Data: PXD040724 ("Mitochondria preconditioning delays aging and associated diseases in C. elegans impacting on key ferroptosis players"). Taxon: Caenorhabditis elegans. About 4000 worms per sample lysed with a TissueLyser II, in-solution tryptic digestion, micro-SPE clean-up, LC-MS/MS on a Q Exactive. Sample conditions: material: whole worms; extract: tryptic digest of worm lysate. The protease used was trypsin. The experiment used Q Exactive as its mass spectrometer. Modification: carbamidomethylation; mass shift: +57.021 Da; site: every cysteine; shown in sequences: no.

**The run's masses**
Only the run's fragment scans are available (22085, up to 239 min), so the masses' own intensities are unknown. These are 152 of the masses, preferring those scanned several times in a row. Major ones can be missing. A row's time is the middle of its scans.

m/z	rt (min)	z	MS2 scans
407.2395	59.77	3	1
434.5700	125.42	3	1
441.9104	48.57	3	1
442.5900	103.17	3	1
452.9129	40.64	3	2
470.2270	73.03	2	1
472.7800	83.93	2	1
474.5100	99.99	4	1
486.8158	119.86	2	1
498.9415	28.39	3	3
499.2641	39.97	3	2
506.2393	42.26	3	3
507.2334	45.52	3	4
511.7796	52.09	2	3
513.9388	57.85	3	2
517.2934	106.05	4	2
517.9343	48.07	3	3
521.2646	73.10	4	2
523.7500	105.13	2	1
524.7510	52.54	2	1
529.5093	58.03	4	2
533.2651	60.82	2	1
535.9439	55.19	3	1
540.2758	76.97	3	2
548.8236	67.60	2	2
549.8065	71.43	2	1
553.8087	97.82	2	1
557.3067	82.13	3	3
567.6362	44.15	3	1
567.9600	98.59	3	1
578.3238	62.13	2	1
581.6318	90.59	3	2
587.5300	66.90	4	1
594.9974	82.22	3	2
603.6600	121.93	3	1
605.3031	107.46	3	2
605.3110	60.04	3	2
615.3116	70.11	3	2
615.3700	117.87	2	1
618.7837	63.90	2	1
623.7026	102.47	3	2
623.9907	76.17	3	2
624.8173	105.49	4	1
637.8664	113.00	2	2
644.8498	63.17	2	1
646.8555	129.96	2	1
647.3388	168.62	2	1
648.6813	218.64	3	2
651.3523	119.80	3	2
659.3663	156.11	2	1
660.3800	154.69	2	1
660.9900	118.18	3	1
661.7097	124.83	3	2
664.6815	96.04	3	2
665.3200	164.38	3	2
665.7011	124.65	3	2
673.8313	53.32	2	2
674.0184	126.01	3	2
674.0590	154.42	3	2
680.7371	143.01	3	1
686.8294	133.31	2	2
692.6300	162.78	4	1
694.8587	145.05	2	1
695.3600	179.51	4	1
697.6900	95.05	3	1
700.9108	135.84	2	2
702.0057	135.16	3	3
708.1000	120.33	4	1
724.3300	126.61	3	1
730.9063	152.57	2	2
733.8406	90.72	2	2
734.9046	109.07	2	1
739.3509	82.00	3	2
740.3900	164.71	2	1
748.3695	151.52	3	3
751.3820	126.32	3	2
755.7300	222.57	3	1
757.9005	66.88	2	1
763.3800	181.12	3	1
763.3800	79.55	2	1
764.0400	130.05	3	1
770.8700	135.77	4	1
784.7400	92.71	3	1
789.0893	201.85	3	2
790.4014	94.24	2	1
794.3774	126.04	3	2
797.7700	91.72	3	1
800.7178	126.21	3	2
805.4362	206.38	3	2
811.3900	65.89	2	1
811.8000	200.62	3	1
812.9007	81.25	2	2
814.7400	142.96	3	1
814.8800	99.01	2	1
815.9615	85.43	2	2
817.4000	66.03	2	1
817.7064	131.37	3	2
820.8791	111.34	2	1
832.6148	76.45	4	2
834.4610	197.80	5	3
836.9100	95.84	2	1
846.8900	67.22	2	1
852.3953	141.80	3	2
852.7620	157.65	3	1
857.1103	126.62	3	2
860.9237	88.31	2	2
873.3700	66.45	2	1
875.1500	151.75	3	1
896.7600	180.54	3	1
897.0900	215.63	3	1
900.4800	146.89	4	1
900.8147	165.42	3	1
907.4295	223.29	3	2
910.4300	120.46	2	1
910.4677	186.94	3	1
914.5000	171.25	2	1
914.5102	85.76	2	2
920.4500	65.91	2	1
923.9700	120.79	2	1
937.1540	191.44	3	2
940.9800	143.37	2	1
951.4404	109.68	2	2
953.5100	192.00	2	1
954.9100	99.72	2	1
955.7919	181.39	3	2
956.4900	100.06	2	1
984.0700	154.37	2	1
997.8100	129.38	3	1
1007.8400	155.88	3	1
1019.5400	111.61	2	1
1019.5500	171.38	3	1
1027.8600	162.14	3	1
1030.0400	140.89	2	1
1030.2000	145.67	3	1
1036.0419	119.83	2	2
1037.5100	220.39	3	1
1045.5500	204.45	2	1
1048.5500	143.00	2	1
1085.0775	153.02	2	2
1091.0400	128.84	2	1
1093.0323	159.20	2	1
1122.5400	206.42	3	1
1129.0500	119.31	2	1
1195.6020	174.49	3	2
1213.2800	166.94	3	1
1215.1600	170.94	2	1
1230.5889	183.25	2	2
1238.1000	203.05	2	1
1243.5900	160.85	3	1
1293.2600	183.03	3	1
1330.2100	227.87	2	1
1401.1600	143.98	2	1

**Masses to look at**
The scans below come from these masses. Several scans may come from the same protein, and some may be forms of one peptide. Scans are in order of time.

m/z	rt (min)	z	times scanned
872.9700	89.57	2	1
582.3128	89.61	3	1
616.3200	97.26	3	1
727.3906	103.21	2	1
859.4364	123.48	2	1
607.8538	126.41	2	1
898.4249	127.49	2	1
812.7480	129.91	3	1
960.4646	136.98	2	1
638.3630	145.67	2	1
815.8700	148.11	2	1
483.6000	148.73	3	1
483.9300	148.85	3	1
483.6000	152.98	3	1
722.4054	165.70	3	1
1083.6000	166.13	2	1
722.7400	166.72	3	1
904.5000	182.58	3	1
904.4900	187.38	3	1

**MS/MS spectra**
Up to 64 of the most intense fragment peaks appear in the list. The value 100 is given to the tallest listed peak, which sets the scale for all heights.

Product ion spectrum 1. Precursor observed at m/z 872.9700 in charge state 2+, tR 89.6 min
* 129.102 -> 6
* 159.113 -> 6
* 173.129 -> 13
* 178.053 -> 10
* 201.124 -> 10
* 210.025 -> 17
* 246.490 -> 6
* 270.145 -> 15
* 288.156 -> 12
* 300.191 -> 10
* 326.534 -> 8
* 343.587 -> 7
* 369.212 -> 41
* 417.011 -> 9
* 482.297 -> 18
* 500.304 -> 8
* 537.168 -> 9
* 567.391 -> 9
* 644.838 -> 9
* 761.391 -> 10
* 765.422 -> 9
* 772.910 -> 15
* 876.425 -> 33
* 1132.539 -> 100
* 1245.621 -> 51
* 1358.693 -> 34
Possible identities:
1. TVSVLLGAQWGDEGKGK, 90%
Ion assignments:
876.425: y8
1132.539: y11
1245.621: y12
1358.693: y13
772.910: y15²⁺
201.124: b2
288.156: b3
500.304: b5
129.102: y1-H2O
270.145: b3-H2O
369.212: b4-H2O
482.297: b5-H2O
173.129: a2
300.191: internal SVL

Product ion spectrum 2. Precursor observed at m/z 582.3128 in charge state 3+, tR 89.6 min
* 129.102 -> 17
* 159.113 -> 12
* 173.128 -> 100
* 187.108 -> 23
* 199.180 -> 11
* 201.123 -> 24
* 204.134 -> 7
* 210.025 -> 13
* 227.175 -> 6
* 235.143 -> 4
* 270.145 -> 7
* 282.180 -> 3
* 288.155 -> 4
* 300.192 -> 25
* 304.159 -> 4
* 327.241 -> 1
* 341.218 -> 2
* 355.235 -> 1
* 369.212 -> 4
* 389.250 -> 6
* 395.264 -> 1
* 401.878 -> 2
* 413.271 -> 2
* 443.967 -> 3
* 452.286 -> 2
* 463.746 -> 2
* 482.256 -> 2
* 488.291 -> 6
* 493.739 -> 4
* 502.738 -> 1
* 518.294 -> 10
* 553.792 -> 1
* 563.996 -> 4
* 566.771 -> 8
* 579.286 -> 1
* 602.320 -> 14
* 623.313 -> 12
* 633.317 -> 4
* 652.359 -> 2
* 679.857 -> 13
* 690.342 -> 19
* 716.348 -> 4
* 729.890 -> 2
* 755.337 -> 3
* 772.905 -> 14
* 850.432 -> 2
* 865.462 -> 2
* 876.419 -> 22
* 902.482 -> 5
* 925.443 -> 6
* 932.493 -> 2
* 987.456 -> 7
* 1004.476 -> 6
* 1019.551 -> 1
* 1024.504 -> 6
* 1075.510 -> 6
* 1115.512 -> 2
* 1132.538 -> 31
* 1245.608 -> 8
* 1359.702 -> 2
Same neutral mass as scan 1, at another charge and at about the same time. Shared peaks include that scan's b2, b3, y8, y11, y12 and y15²⁺.
Possible identities:
1. TVSVLLGAQWGDEGKGK, 99%
Ion assignments:
204.134: y2
389.250: y4
518.294: y5
633.317: y6
690.342: y7
876.419: y8
1004.476: y9
502.738: y9²⁺
1075.510: y10
1132.538: y11
566.771: y11²⁺
1245.608: y12
623.313: y12²⁺
679.857: y13²⁺
772.905: y15²⁺
201.123: b2
288.155: b3
129.102: y1-H2O
187.108: y2-NH3
987.456: y9-NH3
493.739: y9-H2O²⁺
1115.512: y11-NH3
270.145: b3-H2O
369.212: b4-H2O
173.128: a2
199.180: internal LL-CO
227.175: internal LL
282.180: internal SVL-H2O
300.192: internal SVL
355.235: internal LLGA

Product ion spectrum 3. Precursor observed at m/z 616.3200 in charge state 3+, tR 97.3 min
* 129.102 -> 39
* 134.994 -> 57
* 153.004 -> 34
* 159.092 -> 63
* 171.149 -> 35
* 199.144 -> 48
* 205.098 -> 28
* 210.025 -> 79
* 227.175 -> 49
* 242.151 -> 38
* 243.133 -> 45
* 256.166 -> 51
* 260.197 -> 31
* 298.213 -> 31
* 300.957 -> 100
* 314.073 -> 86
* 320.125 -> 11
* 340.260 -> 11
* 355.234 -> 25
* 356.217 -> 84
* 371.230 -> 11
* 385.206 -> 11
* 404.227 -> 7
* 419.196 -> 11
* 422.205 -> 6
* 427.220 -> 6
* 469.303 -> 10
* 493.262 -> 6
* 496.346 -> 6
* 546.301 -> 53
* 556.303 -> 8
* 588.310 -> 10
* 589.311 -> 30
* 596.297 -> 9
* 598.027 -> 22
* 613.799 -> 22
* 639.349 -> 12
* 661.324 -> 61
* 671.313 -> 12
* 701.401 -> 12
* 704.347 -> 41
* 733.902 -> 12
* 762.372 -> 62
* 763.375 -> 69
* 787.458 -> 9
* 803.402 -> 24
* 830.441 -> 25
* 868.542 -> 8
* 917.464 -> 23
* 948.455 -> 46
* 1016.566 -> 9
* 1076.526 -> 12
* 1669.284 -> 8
Possible identities:
1. KQFPSIEVNVDEELAK at M+1, 75%
2. KQFPSIEVN[Deamidated]VDEELAK, 10%
Either deamidation, or the instrument picked a heavier isotope.
Ion assignments, taking the likeliest candidate:
589.311: y5
704.347: y6
803.402: y7
917.464: y8
404.227: b3
588.310: b5
701.401: b6
830.441: b7
129.102: y1-H2O
Likely also present: LQSQVTLQWTDGNTVR, 3+, precursor 615.99. Ions: b2 242.151, y5 546.301, b5 556.303, y6 661.324, y7 762.372, y8 948.455

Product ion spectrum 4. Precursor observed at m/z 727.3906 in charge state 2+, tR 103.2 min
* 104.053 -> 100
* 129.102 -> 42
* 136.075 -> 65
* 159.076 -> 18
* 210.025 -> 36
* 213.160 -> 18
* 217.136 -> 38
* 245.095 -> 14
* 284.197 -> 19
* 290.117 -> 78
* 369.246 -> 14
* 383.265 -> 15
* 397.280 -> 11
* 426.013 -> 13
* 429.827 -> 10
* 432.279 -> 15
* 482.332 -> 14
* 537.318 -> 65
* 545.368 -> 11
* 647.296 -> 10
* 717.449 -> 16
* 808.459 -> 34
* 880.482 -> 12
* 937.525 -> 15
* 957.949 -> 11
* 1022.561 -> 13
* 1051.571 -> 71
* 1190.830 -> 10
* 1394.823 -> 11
Possible identities:
1. SAMINGYTAIALTK, 99%
Ion assignments:
432.279: y4
545.368: y5
717.449: y7
937.525: y9
1051.571: y10
159.076: b2
290.117: b3
129.102: y1-H2O
369.246: internal AIAL
104.053: imm. M
136.075: imm. Y

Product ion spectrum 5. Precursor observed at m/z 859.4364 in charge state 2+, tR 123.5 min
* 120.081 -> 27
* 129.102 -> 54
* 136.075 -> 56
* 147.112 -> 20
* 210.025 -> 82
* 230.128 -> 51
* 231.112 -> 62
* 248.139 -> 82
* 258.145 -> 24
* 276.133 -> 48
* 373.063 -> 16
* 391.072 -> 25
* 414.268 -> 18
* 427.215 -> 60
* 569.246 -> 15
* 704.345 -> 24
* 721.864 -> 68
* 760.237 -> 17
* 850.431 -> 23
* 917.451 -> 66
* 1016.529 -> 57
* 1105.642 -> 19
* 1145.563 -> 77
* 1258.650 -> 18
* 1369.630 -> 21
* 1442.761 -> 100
Possible identities:
1. QFPSIEVNVDEELAK, 99%
Ion assignments:
147.112: y1
704.345: y6
917.451: y8
1016.529: y9
1145.563: y10
1258.650: y11
721.864: y13²⁺
276.133: b2
129.102: y1-H2O
1369.630: b12-H2O
248.139: a2
850.431: precursor-H2O²⁺
427.215: internal PSIE
120.081: imm. F

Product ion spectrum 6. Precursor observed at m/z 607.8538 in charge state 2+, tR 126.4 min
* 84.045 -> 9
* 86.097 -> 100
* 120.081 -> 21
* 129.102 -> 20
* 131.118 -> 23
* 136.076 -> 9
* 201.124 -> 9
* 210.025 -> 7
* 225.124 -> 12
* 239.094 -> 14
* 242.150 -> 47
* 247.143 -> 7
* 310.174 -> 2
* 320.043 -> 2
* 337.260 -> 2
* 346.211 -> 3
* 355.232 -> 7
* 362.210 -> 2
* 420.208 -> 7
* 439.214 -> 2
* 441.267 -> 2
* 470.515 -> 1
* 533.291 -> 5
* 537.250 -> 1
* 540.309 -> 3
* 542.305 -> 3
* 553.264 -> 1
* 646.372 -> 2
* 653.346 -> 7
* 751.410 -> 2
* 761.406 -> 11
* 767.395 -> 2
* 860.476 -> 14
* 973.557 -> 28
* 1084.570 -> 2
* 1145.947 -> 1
Possible identities:
1. LQIVDILSGEK, 99%
Ion assignments:
420.208: y4
533.291: y5
646.372: y6
761.406: y7
860.476: y8
973.557: y9
242.150: b2
355.232: b3
129.102: y1-H2O
1084.570: y10-NH3
542.305: y10-H2O²⁺
225.124: b2-NH3
201.124: internal LS
84.045: imm. E-H2O
86.097: imm. L/I

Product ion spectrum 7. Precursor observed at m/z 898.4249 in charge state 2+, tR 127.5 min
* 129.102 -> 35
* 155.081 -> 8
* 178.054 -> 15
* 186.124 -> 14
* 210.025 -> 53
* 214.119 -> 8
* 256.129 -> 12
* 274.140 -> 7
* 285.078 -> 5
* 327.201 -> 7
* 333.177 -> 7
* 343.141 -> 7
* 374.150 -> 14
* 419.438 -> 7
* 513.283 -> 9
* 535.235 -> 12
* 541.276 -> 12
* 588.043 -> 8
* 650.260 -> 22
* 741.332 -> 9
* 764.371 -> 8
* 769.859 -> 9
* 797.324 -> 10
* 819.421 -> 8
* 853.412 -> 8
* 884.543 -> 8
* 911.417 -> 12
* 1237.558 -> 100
Possible identities:
1. VGTGPFPTELFDSDGEK, 90%
Ion assignments:
333.177: y3
535.235: y5
650.260: y6
797.324: y7
1237.558: y11
741.332: y13²⁺
769.859: y14²⁺
541.276: b6-H2O
129.102: a2
155.081: internal GP
256.129: internal TGP

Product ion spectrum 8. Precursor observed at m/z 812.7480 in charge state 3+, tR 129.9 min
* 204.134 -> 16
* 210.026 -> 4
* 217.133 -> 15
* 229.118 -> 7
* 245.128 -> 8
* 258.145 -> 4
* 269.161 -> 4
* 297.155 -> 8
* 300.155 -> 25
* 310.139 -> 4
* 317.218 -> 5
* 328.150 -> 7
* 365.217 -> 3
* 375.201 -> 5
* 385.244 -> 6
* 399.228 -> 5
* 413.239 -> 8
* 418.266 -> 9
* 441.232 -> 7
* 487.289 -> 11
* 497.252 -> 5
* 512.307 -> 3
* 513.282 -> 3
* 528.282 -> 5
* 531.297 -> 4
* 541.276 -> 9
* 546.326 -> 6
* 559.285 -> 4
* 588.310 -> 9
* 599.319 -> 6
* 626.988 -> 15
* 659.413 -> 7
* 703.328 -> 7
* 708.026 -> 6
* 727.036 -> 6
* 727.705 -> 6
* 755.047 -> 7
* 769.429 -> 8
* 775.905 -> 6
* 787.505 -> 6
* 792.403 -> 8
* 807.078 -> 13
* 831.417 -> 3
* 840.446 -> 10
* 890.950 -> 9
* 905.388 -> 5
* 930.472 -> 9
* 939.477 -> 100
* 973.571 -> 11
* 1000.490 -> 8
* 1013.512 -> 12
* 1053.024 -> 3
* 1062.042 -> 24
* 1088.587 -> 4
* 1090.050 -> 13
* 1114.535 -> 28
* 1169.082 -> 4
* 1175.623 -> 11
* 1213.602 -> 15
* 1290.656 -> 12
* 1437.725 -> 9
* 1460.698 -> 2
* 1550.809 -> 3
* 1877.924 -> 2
Against scan 7, the neutral mass is about 640.39 Da heavier. Moved by the same mass, divided by the ion's charge: that scan's y3 to 973.571 (y9 here), y5 to 1175.623 (y11 here), y6 to 1290.656 (y12 here), y7 to 1437.725 (y13 here), y14²⁺ to 1090.050 (y20²⁺ here).
Possible identities:
1. VGTGPFPTELFDSDGEKLQTIGK, 99%
Ion assignments:
204.134: y2
317.218: y3
418.266: y4
546.326: y5
659.413: y6
787.505: y7
973.571: y9
487.289: y9²⁺
1088.587: y10
1175.623: y11
588.310: y11²⁺
1290.656: y12
1437.725: y13
1550.809: y14
775.905: y14²⁺
890.950: y16²⁺
939.477: y17²⁺
1090.050: y20²⁺
727.036: y20³⁺
1169.082: y22²⁺
258.145: b3
559.285: b6
831.417: y15-H2O²⁺
930.472: y17-H2O²⁺
1053.024: y19-NH3²⁺
297.155: b4-H2O
541.276: b6-H2O
807.078: precursor-NH3³⁺
217.133: internal PF-CO
245.128: internal PF
310.139: internal PTE-H2O
328.150: internal PTE
441.232: internal PTEL
703.328: internal PTELFD
Likely also present: LDALVNCAGIAYAFK, 2+, precursor 813.42. Ions: b2 229.118, b3 300.155, y3 365.217, b4 413.239, b5 512.307, y4 528.282, y5 599.319, y7 769.429, y9 1000.490, y10 1114.535, y11 1213.602

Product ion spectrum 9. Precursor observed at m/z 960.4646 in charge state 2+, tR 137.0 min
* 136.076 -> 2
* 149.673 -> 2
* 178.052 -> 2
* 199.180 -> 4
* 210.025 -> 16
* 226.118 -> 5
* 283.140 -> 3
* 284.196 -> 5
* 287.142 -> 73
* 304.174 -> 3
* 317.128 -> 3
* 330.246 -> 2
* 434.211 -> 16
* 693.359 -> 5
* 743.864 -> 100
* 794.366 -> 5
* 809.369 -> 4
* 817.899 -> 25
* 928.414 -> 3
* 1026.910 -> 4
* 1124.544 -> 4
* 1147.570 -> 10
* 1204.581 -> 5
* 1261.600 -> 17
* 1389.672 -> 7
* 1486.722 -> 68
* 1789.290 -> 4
Possible identities:
1. [Acetyl]-MIFPGAGGPELDKMASEK, 90%
Ion assignments:
693.359: y6
1147.570: y10
1204.581: y11
1261.600: y12
1389.672: y14
287.142: b2
434.211: b3
1486.722: b14
743.864: b14²⁺
226.118: internal PGA
283.140: internal PGAG

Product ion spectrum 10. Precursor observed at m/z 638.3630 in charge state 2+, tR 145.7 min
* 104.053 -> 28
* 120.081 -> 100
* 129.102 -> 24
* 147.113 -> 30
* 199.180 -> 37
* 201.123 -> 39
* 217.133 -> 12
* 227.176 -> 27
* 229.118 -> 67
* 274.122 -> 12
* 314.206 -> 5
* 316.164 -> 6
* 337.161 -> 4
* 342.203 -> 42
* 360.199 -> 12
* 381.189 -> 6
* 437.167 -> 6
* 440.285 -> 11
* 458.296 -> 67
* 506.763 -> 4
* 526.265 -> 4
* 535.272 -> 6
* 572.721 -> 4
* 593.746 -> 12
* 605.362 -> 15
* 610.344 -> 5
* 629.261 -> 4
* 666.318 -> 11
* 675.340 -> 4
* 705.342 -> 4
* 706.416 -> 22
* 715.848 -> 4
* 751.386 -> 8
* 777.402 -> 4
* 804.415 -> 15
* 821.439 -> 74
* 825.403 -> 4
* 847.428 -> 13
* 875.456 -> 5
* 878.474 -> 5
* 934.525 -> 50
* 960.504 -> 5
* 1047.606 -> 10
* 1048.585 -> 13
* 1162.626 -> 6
Possible identities:
1. LDILDTFPTIK, 99%
Ion assignments:
147.113: y1
458.296: y4
605.362: y5
706.416: y6
821.439: y7
934.525: y8
1047.606: y9
1162.626: y10
229.118: b2
342.203: b3
129.102: y1-H2O
440.285: y4-H2O
804.415: y7-NH3
201.123: a2
314.206: a3
199.180: internal IL-CO
227.176: internal IL
120.081: imm. F

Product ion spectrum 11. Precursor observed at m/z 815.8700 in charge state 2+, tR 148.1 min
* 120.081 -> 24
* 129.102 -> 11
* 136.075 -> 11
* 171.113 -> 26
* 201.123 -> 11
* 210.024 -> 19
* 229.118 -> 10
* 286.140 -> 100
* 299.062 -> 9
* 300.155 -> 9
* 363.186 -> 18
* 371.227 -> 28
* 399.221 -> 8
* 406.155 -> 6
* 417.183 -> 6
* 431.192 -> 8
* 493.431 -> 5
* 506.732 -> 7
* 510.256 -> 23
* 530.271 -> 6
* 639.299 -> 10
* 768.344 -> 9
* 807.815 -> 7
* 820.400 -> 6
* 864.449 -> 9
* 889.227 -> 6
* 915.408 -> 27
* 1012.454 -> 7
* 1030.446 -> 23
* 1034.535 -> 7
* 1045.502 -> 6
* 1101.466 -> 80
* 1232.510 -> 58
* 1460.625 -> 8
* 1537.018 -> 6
Possible identities:
1. VADLMADFEEFSEK, 99%
Ion assignments:
363.186: y3
510.256: y4
639.299: y5
768.344: y6
915.408: y7
1030.446: y8
1101.466: y9
1232.510: y10
1460.625: y12
171.113: b2
286.140: b3
399.221: b4
530.271: b5
129.102: y1-H2O
371.227: a4
201.123: internal DL-CO
229.118: internal DL
300.155: internal ADL
431.192: internal ADLM
120.081: imm. F

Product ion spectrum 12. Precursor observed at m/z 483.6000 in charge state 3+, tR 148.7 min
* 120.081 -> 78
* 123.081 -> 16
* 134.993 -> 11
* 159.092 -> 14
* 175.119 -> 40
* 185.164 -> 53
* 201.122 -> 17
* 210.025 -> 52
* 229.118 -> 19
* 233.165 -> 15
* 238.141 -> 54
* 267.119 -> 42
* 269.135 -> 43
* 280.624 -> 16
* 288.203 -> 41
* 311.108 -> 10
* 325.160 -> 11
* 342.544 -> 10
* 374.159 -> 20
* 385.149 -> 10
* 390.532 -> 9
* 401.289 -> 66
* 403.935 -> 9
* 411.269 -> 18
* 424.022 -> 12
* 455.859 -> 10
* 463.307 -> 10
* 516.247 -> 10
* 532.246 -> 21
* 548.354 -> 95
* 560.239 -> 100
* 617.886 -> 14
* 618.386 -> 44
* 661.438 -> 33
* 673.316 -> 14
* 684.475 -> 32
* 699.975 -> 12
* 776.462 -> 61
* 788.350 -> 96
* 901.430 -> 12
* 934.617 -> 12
Possible identities:
1. RCGWIDLFLLR, 99%
Ion assignments:
175.119: y1
288.203: y2
401.289: y3
548.354: y4
661.438: y5
776.462: y6
374.159: b3
560.239: b4
280.624: b4²⁺
673.316: b5
788.350: b6
901.430: b7
516.247: b8-NH3²⁺
532.246: a4
201.122: internal ID-CO
229.118: internal ID
120.081: imm. F
159.092: imm. W

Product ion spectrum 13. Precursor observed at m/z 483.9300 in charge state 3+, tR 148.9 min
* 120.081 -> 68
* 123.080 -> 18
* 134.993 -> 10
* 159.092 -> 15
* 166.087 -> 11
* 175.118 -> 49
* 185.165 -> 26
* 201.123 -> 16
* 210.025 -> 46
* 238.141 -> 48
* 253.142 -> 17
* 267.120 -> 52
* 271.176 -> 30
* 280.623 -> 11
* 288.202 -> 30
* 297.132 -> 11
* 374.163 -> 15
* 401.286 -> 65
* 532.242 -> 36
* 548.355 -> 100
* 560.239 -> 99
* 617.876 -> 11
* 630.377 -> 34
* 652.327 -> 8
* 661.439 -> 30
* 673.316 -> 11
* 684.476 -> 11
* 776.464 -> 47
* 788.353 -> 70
Possible identities:
1. RCGWIDLFLLR at M+1, 99%
Ion assignments:
175.118: y1
288.202: y2
401.286: y3
548.355: y4
661.439: y5
776.464: y6
374.163: b3
560.239: b4
280.623: b4²⁺
673.316: b5
788.353: b6
271.176: y2-NH3
532.242: a4
120.081: imm. F
159.092: imm. W

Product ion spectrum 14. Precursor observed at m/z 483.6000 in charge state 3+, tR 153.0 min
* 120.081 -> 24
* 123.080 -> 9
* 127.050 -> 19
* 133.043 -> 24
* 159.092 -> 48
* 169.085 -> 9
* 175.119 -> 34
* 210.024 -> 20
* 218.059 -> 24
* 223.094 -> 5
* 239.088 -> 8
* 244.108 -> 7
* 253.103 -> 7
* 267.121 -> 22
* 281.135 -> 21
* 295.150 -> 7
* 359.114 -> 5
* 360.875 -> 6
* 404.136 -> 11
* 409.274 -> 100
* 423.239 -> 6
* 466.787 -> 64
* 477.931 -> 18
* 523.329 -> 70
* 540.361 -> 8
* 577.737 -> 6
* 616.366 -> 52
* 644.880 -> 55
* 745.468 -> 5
Possible identities:
1. CGWIDLFLLRR, 99%
Ion assignments:
175.119: y1
409.274: y6²⁺
466.787: y7²⁺
523.329: y8²⁺
616.366: y9²⁺
644.880: y10²⁺
218.059: b2
404.136: b3
540.361: y4-NH3
133.043: a1
244.108: internal GW
120.081: imm. F
159.092: imm. W

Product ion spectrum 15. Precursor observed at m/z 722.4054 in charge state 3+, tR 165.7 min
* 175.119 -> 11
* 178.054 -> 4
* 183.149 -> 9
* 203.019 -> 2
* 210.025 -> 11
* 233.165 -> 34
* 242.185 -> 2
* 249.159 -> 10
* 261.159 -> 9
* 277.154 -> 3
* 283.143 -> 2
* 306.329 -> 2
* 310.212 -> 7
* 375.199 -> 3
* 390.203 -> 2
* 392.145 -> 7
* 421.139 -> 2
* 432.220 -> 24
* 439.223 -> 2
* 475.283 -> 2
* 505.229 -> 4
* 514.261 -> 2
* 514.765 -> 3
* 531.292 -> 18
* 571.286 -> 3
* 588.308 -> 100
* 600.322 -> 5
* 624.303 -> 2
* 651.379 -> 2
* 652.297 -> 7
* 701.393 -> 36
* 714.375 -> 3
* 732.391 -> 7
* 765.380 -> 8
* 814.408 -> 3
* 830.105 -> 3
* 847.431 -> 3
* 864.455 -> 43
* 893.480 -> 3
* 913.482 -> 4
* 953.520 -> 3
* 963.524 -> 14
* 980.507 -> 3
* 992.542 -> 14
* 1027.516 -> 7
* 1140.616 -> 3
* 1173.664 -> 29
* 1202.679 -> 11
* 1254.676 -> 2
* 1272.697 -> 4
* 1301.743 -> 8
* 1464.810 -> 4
Possible identities:
1. FIEDFIKVPIVYIGVGAER, 99%
Ion assignments:
175.119: y1
375.199: y3
432.220: y4
531.292: y5
588.308: y6
701.393: y7
864.455: y8
963.524: y9
1173.664: y11
261.159: b2
390.203: b3
505.229: b4
652.297: b5
765.380: b6
893.480: b7
992.542: b8
1202.679: b10
1301.743: b11
651.379: b11²⁺
1464.810: b12
514.261: y5-NH3
571.286: y6-NH3
847.431: y8-NH3
233.165: a2
624.303: a5
242.185: internal IK
249.159: internal YI-CO
277.154: internal YI
310.212: internal VPI
392.145: internal EDF

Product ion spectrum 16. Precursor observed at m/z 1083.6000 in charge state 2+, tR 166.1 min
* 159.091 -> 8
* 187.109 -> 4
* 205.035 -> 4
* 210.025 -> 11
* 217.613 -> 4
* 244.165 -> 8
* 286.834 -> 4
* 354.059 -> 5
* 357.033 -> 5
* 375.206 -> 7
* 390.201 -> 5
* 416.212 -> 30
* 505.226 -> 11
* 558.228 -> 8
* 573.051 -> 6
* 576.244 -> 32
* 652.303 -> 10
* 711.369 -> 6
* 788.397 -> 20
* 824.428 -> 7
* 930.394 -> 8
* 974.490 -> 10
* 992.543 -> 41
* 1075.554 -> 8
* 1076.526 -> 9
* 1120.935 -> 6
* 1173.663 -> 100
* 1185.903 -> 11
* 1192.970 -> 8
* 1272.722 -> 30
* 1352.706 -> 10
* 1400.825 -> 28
Possible identities:
1. FIEDFIKVPIVYIGVGAER at M+1, 90%
Ion assignments:
375.206: y3
1173.663: y11
1272.722: y12
1400.825: y13
390.201: b3
505.226: b4
652.303: b5
992.543: b8

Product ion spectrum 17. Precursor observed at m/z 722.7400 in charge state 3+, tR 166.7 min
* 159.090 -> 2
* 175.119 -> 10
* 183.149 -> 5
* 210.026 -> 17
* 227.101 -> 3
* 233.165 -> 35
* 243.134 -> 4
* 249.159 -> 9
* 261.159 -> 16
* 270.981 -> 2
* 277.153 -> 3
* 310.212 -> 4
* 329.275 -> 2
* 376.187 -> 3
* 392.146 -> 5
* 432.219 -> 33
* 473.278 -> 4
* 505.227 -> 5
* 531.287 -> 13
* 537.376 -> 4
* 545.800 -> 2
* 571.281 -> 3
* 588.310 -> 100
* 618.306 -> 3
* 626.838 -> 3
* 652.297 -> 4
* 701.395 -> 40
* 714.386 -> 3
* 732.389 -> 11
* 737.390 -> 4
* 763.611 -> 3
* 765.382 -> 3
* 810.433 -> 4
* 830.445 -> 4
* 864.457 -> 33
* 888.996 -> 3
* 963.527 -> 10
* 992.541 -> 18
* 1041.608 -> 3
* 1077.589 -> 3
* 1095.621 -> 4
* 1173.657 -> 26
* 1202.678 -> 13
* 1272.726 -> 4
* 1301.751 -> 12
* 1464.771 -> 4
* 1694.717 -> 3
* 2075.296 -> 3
Possible identities:
1. FIEDFIKVPIVYIGVGAER at M+1, 99%
Ion assignments:
175.119: y1
432.219: y4
531.287: y5
588.310: y6
701.395: y7
864.457: y8
963.527: y9
1173.657: y11
1272.726: y12
261.159: b2
505.227: b4
652.297: b5
765.382: b6
992.541: b8
1202.678: b10
1301.751: b11
571.281: y6-NH3
233.165: a2
737.390: a6
243.134: internal IE
249.159: internal YI-CO
277.153: internal YI
310.212: internal VPI
376.187: internal DFI
392.146: internal EDF
473.278: internal PIVY

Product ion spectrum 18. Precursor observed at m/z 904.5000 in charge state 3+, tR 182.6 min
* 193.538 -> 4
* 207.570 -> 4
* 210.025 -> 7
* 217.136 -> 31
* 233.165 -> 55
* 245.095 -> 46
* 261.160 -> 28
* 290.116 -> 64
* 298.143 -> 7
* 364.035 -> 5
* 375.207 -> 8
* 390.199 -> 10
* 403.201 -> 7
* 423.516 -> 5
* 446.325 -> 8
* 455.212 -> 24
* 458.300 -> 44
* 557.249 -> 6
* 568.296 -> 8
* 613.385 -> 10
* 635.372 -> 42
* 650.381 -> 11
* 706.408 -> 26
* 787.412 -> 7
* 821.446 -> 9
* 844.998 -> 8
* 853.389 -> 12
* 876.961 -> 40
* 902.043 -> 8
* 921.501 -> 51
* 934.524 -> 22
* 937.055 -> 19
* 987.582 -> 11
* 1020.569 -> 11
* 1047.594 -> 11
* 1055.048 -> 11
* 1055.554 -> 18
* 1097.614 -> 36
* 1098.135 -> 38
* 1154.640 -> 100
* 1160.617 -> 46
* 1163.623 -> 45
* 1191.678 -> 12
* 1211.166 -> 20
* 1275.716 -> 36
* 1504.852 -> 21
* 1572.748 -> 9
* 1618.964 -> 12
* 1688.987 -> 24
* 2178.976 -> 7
Possible identities:
1. SAMINGYTAIALTKLDILDTFPTIK at M+1, 99%
Ion assignments:
458.300: y4
706.408: y6
821.446: y7
934.524: y8
1047.594: y9
1275.716: y11
1504.852: y13
1688.987: y15
844.998: y15²⁺
937.055: y17²⁺
987.582: y18²⁺
1097.614: y20²⁺
1154.640: y21²⁺
1211.166: y22²⁺
290.116: b3
403.201: b4
557.249: b6-NH3
375.207: a4

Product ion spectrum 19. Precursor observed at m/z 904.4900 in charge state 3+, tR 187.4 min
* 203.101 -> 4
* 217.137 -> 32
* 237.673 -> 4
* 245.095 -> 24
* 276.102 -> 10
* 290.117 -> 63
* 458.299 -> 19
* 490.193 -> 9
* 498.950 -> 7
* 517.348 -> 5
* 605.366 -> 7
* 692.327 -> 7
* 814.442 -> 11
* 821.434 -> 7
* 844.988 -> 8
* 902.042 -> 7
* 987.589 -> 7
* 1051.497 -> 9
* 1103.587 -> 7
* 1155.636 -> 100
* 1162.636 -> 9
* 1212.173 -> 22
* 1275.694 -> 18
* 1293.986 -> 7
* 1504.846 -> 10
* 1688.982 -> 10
Compared with scan 10, the neutral mass is about 1435.74 Da heavier. The peaks in common include scan 10's y4, y5, y7 and y10.
Possible identities:
1. SAMIN[Deamidated]GYTAIALTKLDILDTFPTIK, 80%
2. SAMINGYTAIALTKLDILDTFPTIK at M+1, 10%
Either deamidation, or the instrument picked a heavier isotope.
Ion assignments, taking the likeliest candidate:
458.299: y4
605.366: y5
821.434: y7
1162.636: y10
1275.694: y11
1504.846: y13
1688.982: y15
844.988: y15²⁺
987.589: y18²⁺
290.117: b3

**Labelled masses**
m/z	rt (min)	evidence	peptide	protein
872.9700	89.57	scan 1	TVSVLLGAQWGDEGKGK	adss-1
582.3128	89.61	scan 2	TVSVLLGAQWGDEGKGK	adss-1
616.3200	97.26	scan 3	KQFPSIEVNVDEELAK at M+1 (uncertain)	adss-1
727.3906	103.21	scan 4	SAMINGYTAIALTK	adss-1
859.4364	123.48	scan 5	QFPSIEVNVDEELAK	adss-1
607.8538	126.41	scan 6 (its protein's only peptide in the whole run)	LQIVDILSGEK	C29G2.6 (rests on one peptide)
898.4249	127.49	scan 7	VGTGPFPTELFDSDGEK	adss-1
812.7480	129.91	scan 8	VGTGPFPTELFDSDGEKLQTIGK	adss-1
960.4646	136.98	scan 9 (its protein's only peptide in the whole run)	[Acetyl]-MIFPGAGGPELDKMASEK	C4-dicarboxylate ABC transporter (Q9N416) (rests on one peptide)
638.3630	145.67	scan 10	LDILDTFPTIK	adss-1
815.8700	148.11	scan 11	VADLMADFEEFSEK	adss-1
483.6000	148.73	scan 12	RCGWIDLFLLR	adss-1
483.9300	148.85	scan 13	RCGWIDLFLLR at M+1	adss-1
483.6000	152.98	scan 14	CGWIDLFLLRR	adss-1
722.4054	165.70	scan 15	FIEDFIKVPIVYIGVGAER	adss-1
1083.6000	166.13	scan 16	FIEDFIKVPIVYIGVGAER at M+1	adss-1
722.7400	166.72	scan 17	FIEDFIKVPIVYIGVGAER at M+1	adss-1
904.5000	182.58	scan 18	SAMINGYTAIALTKLDILDTFPTIK at M+1	adss-1
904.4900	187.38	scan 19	SAMIN[Deamidated]GYTAIALTKLDILDTFPTIK (uncertain)	adss-1

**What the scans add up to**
- Scans 1, 2, 3, 4, 5, 7, 8, 10, 11, 12, 13, 14, 15, 16, 17, 18 and 19: 12 peptides of Adenylosuccinate synthetase (adss-1, P91134). These scans cover residues 30-46, 180-193, 203-218, 304-326, 337-373 and 431-449 of its 457 residues.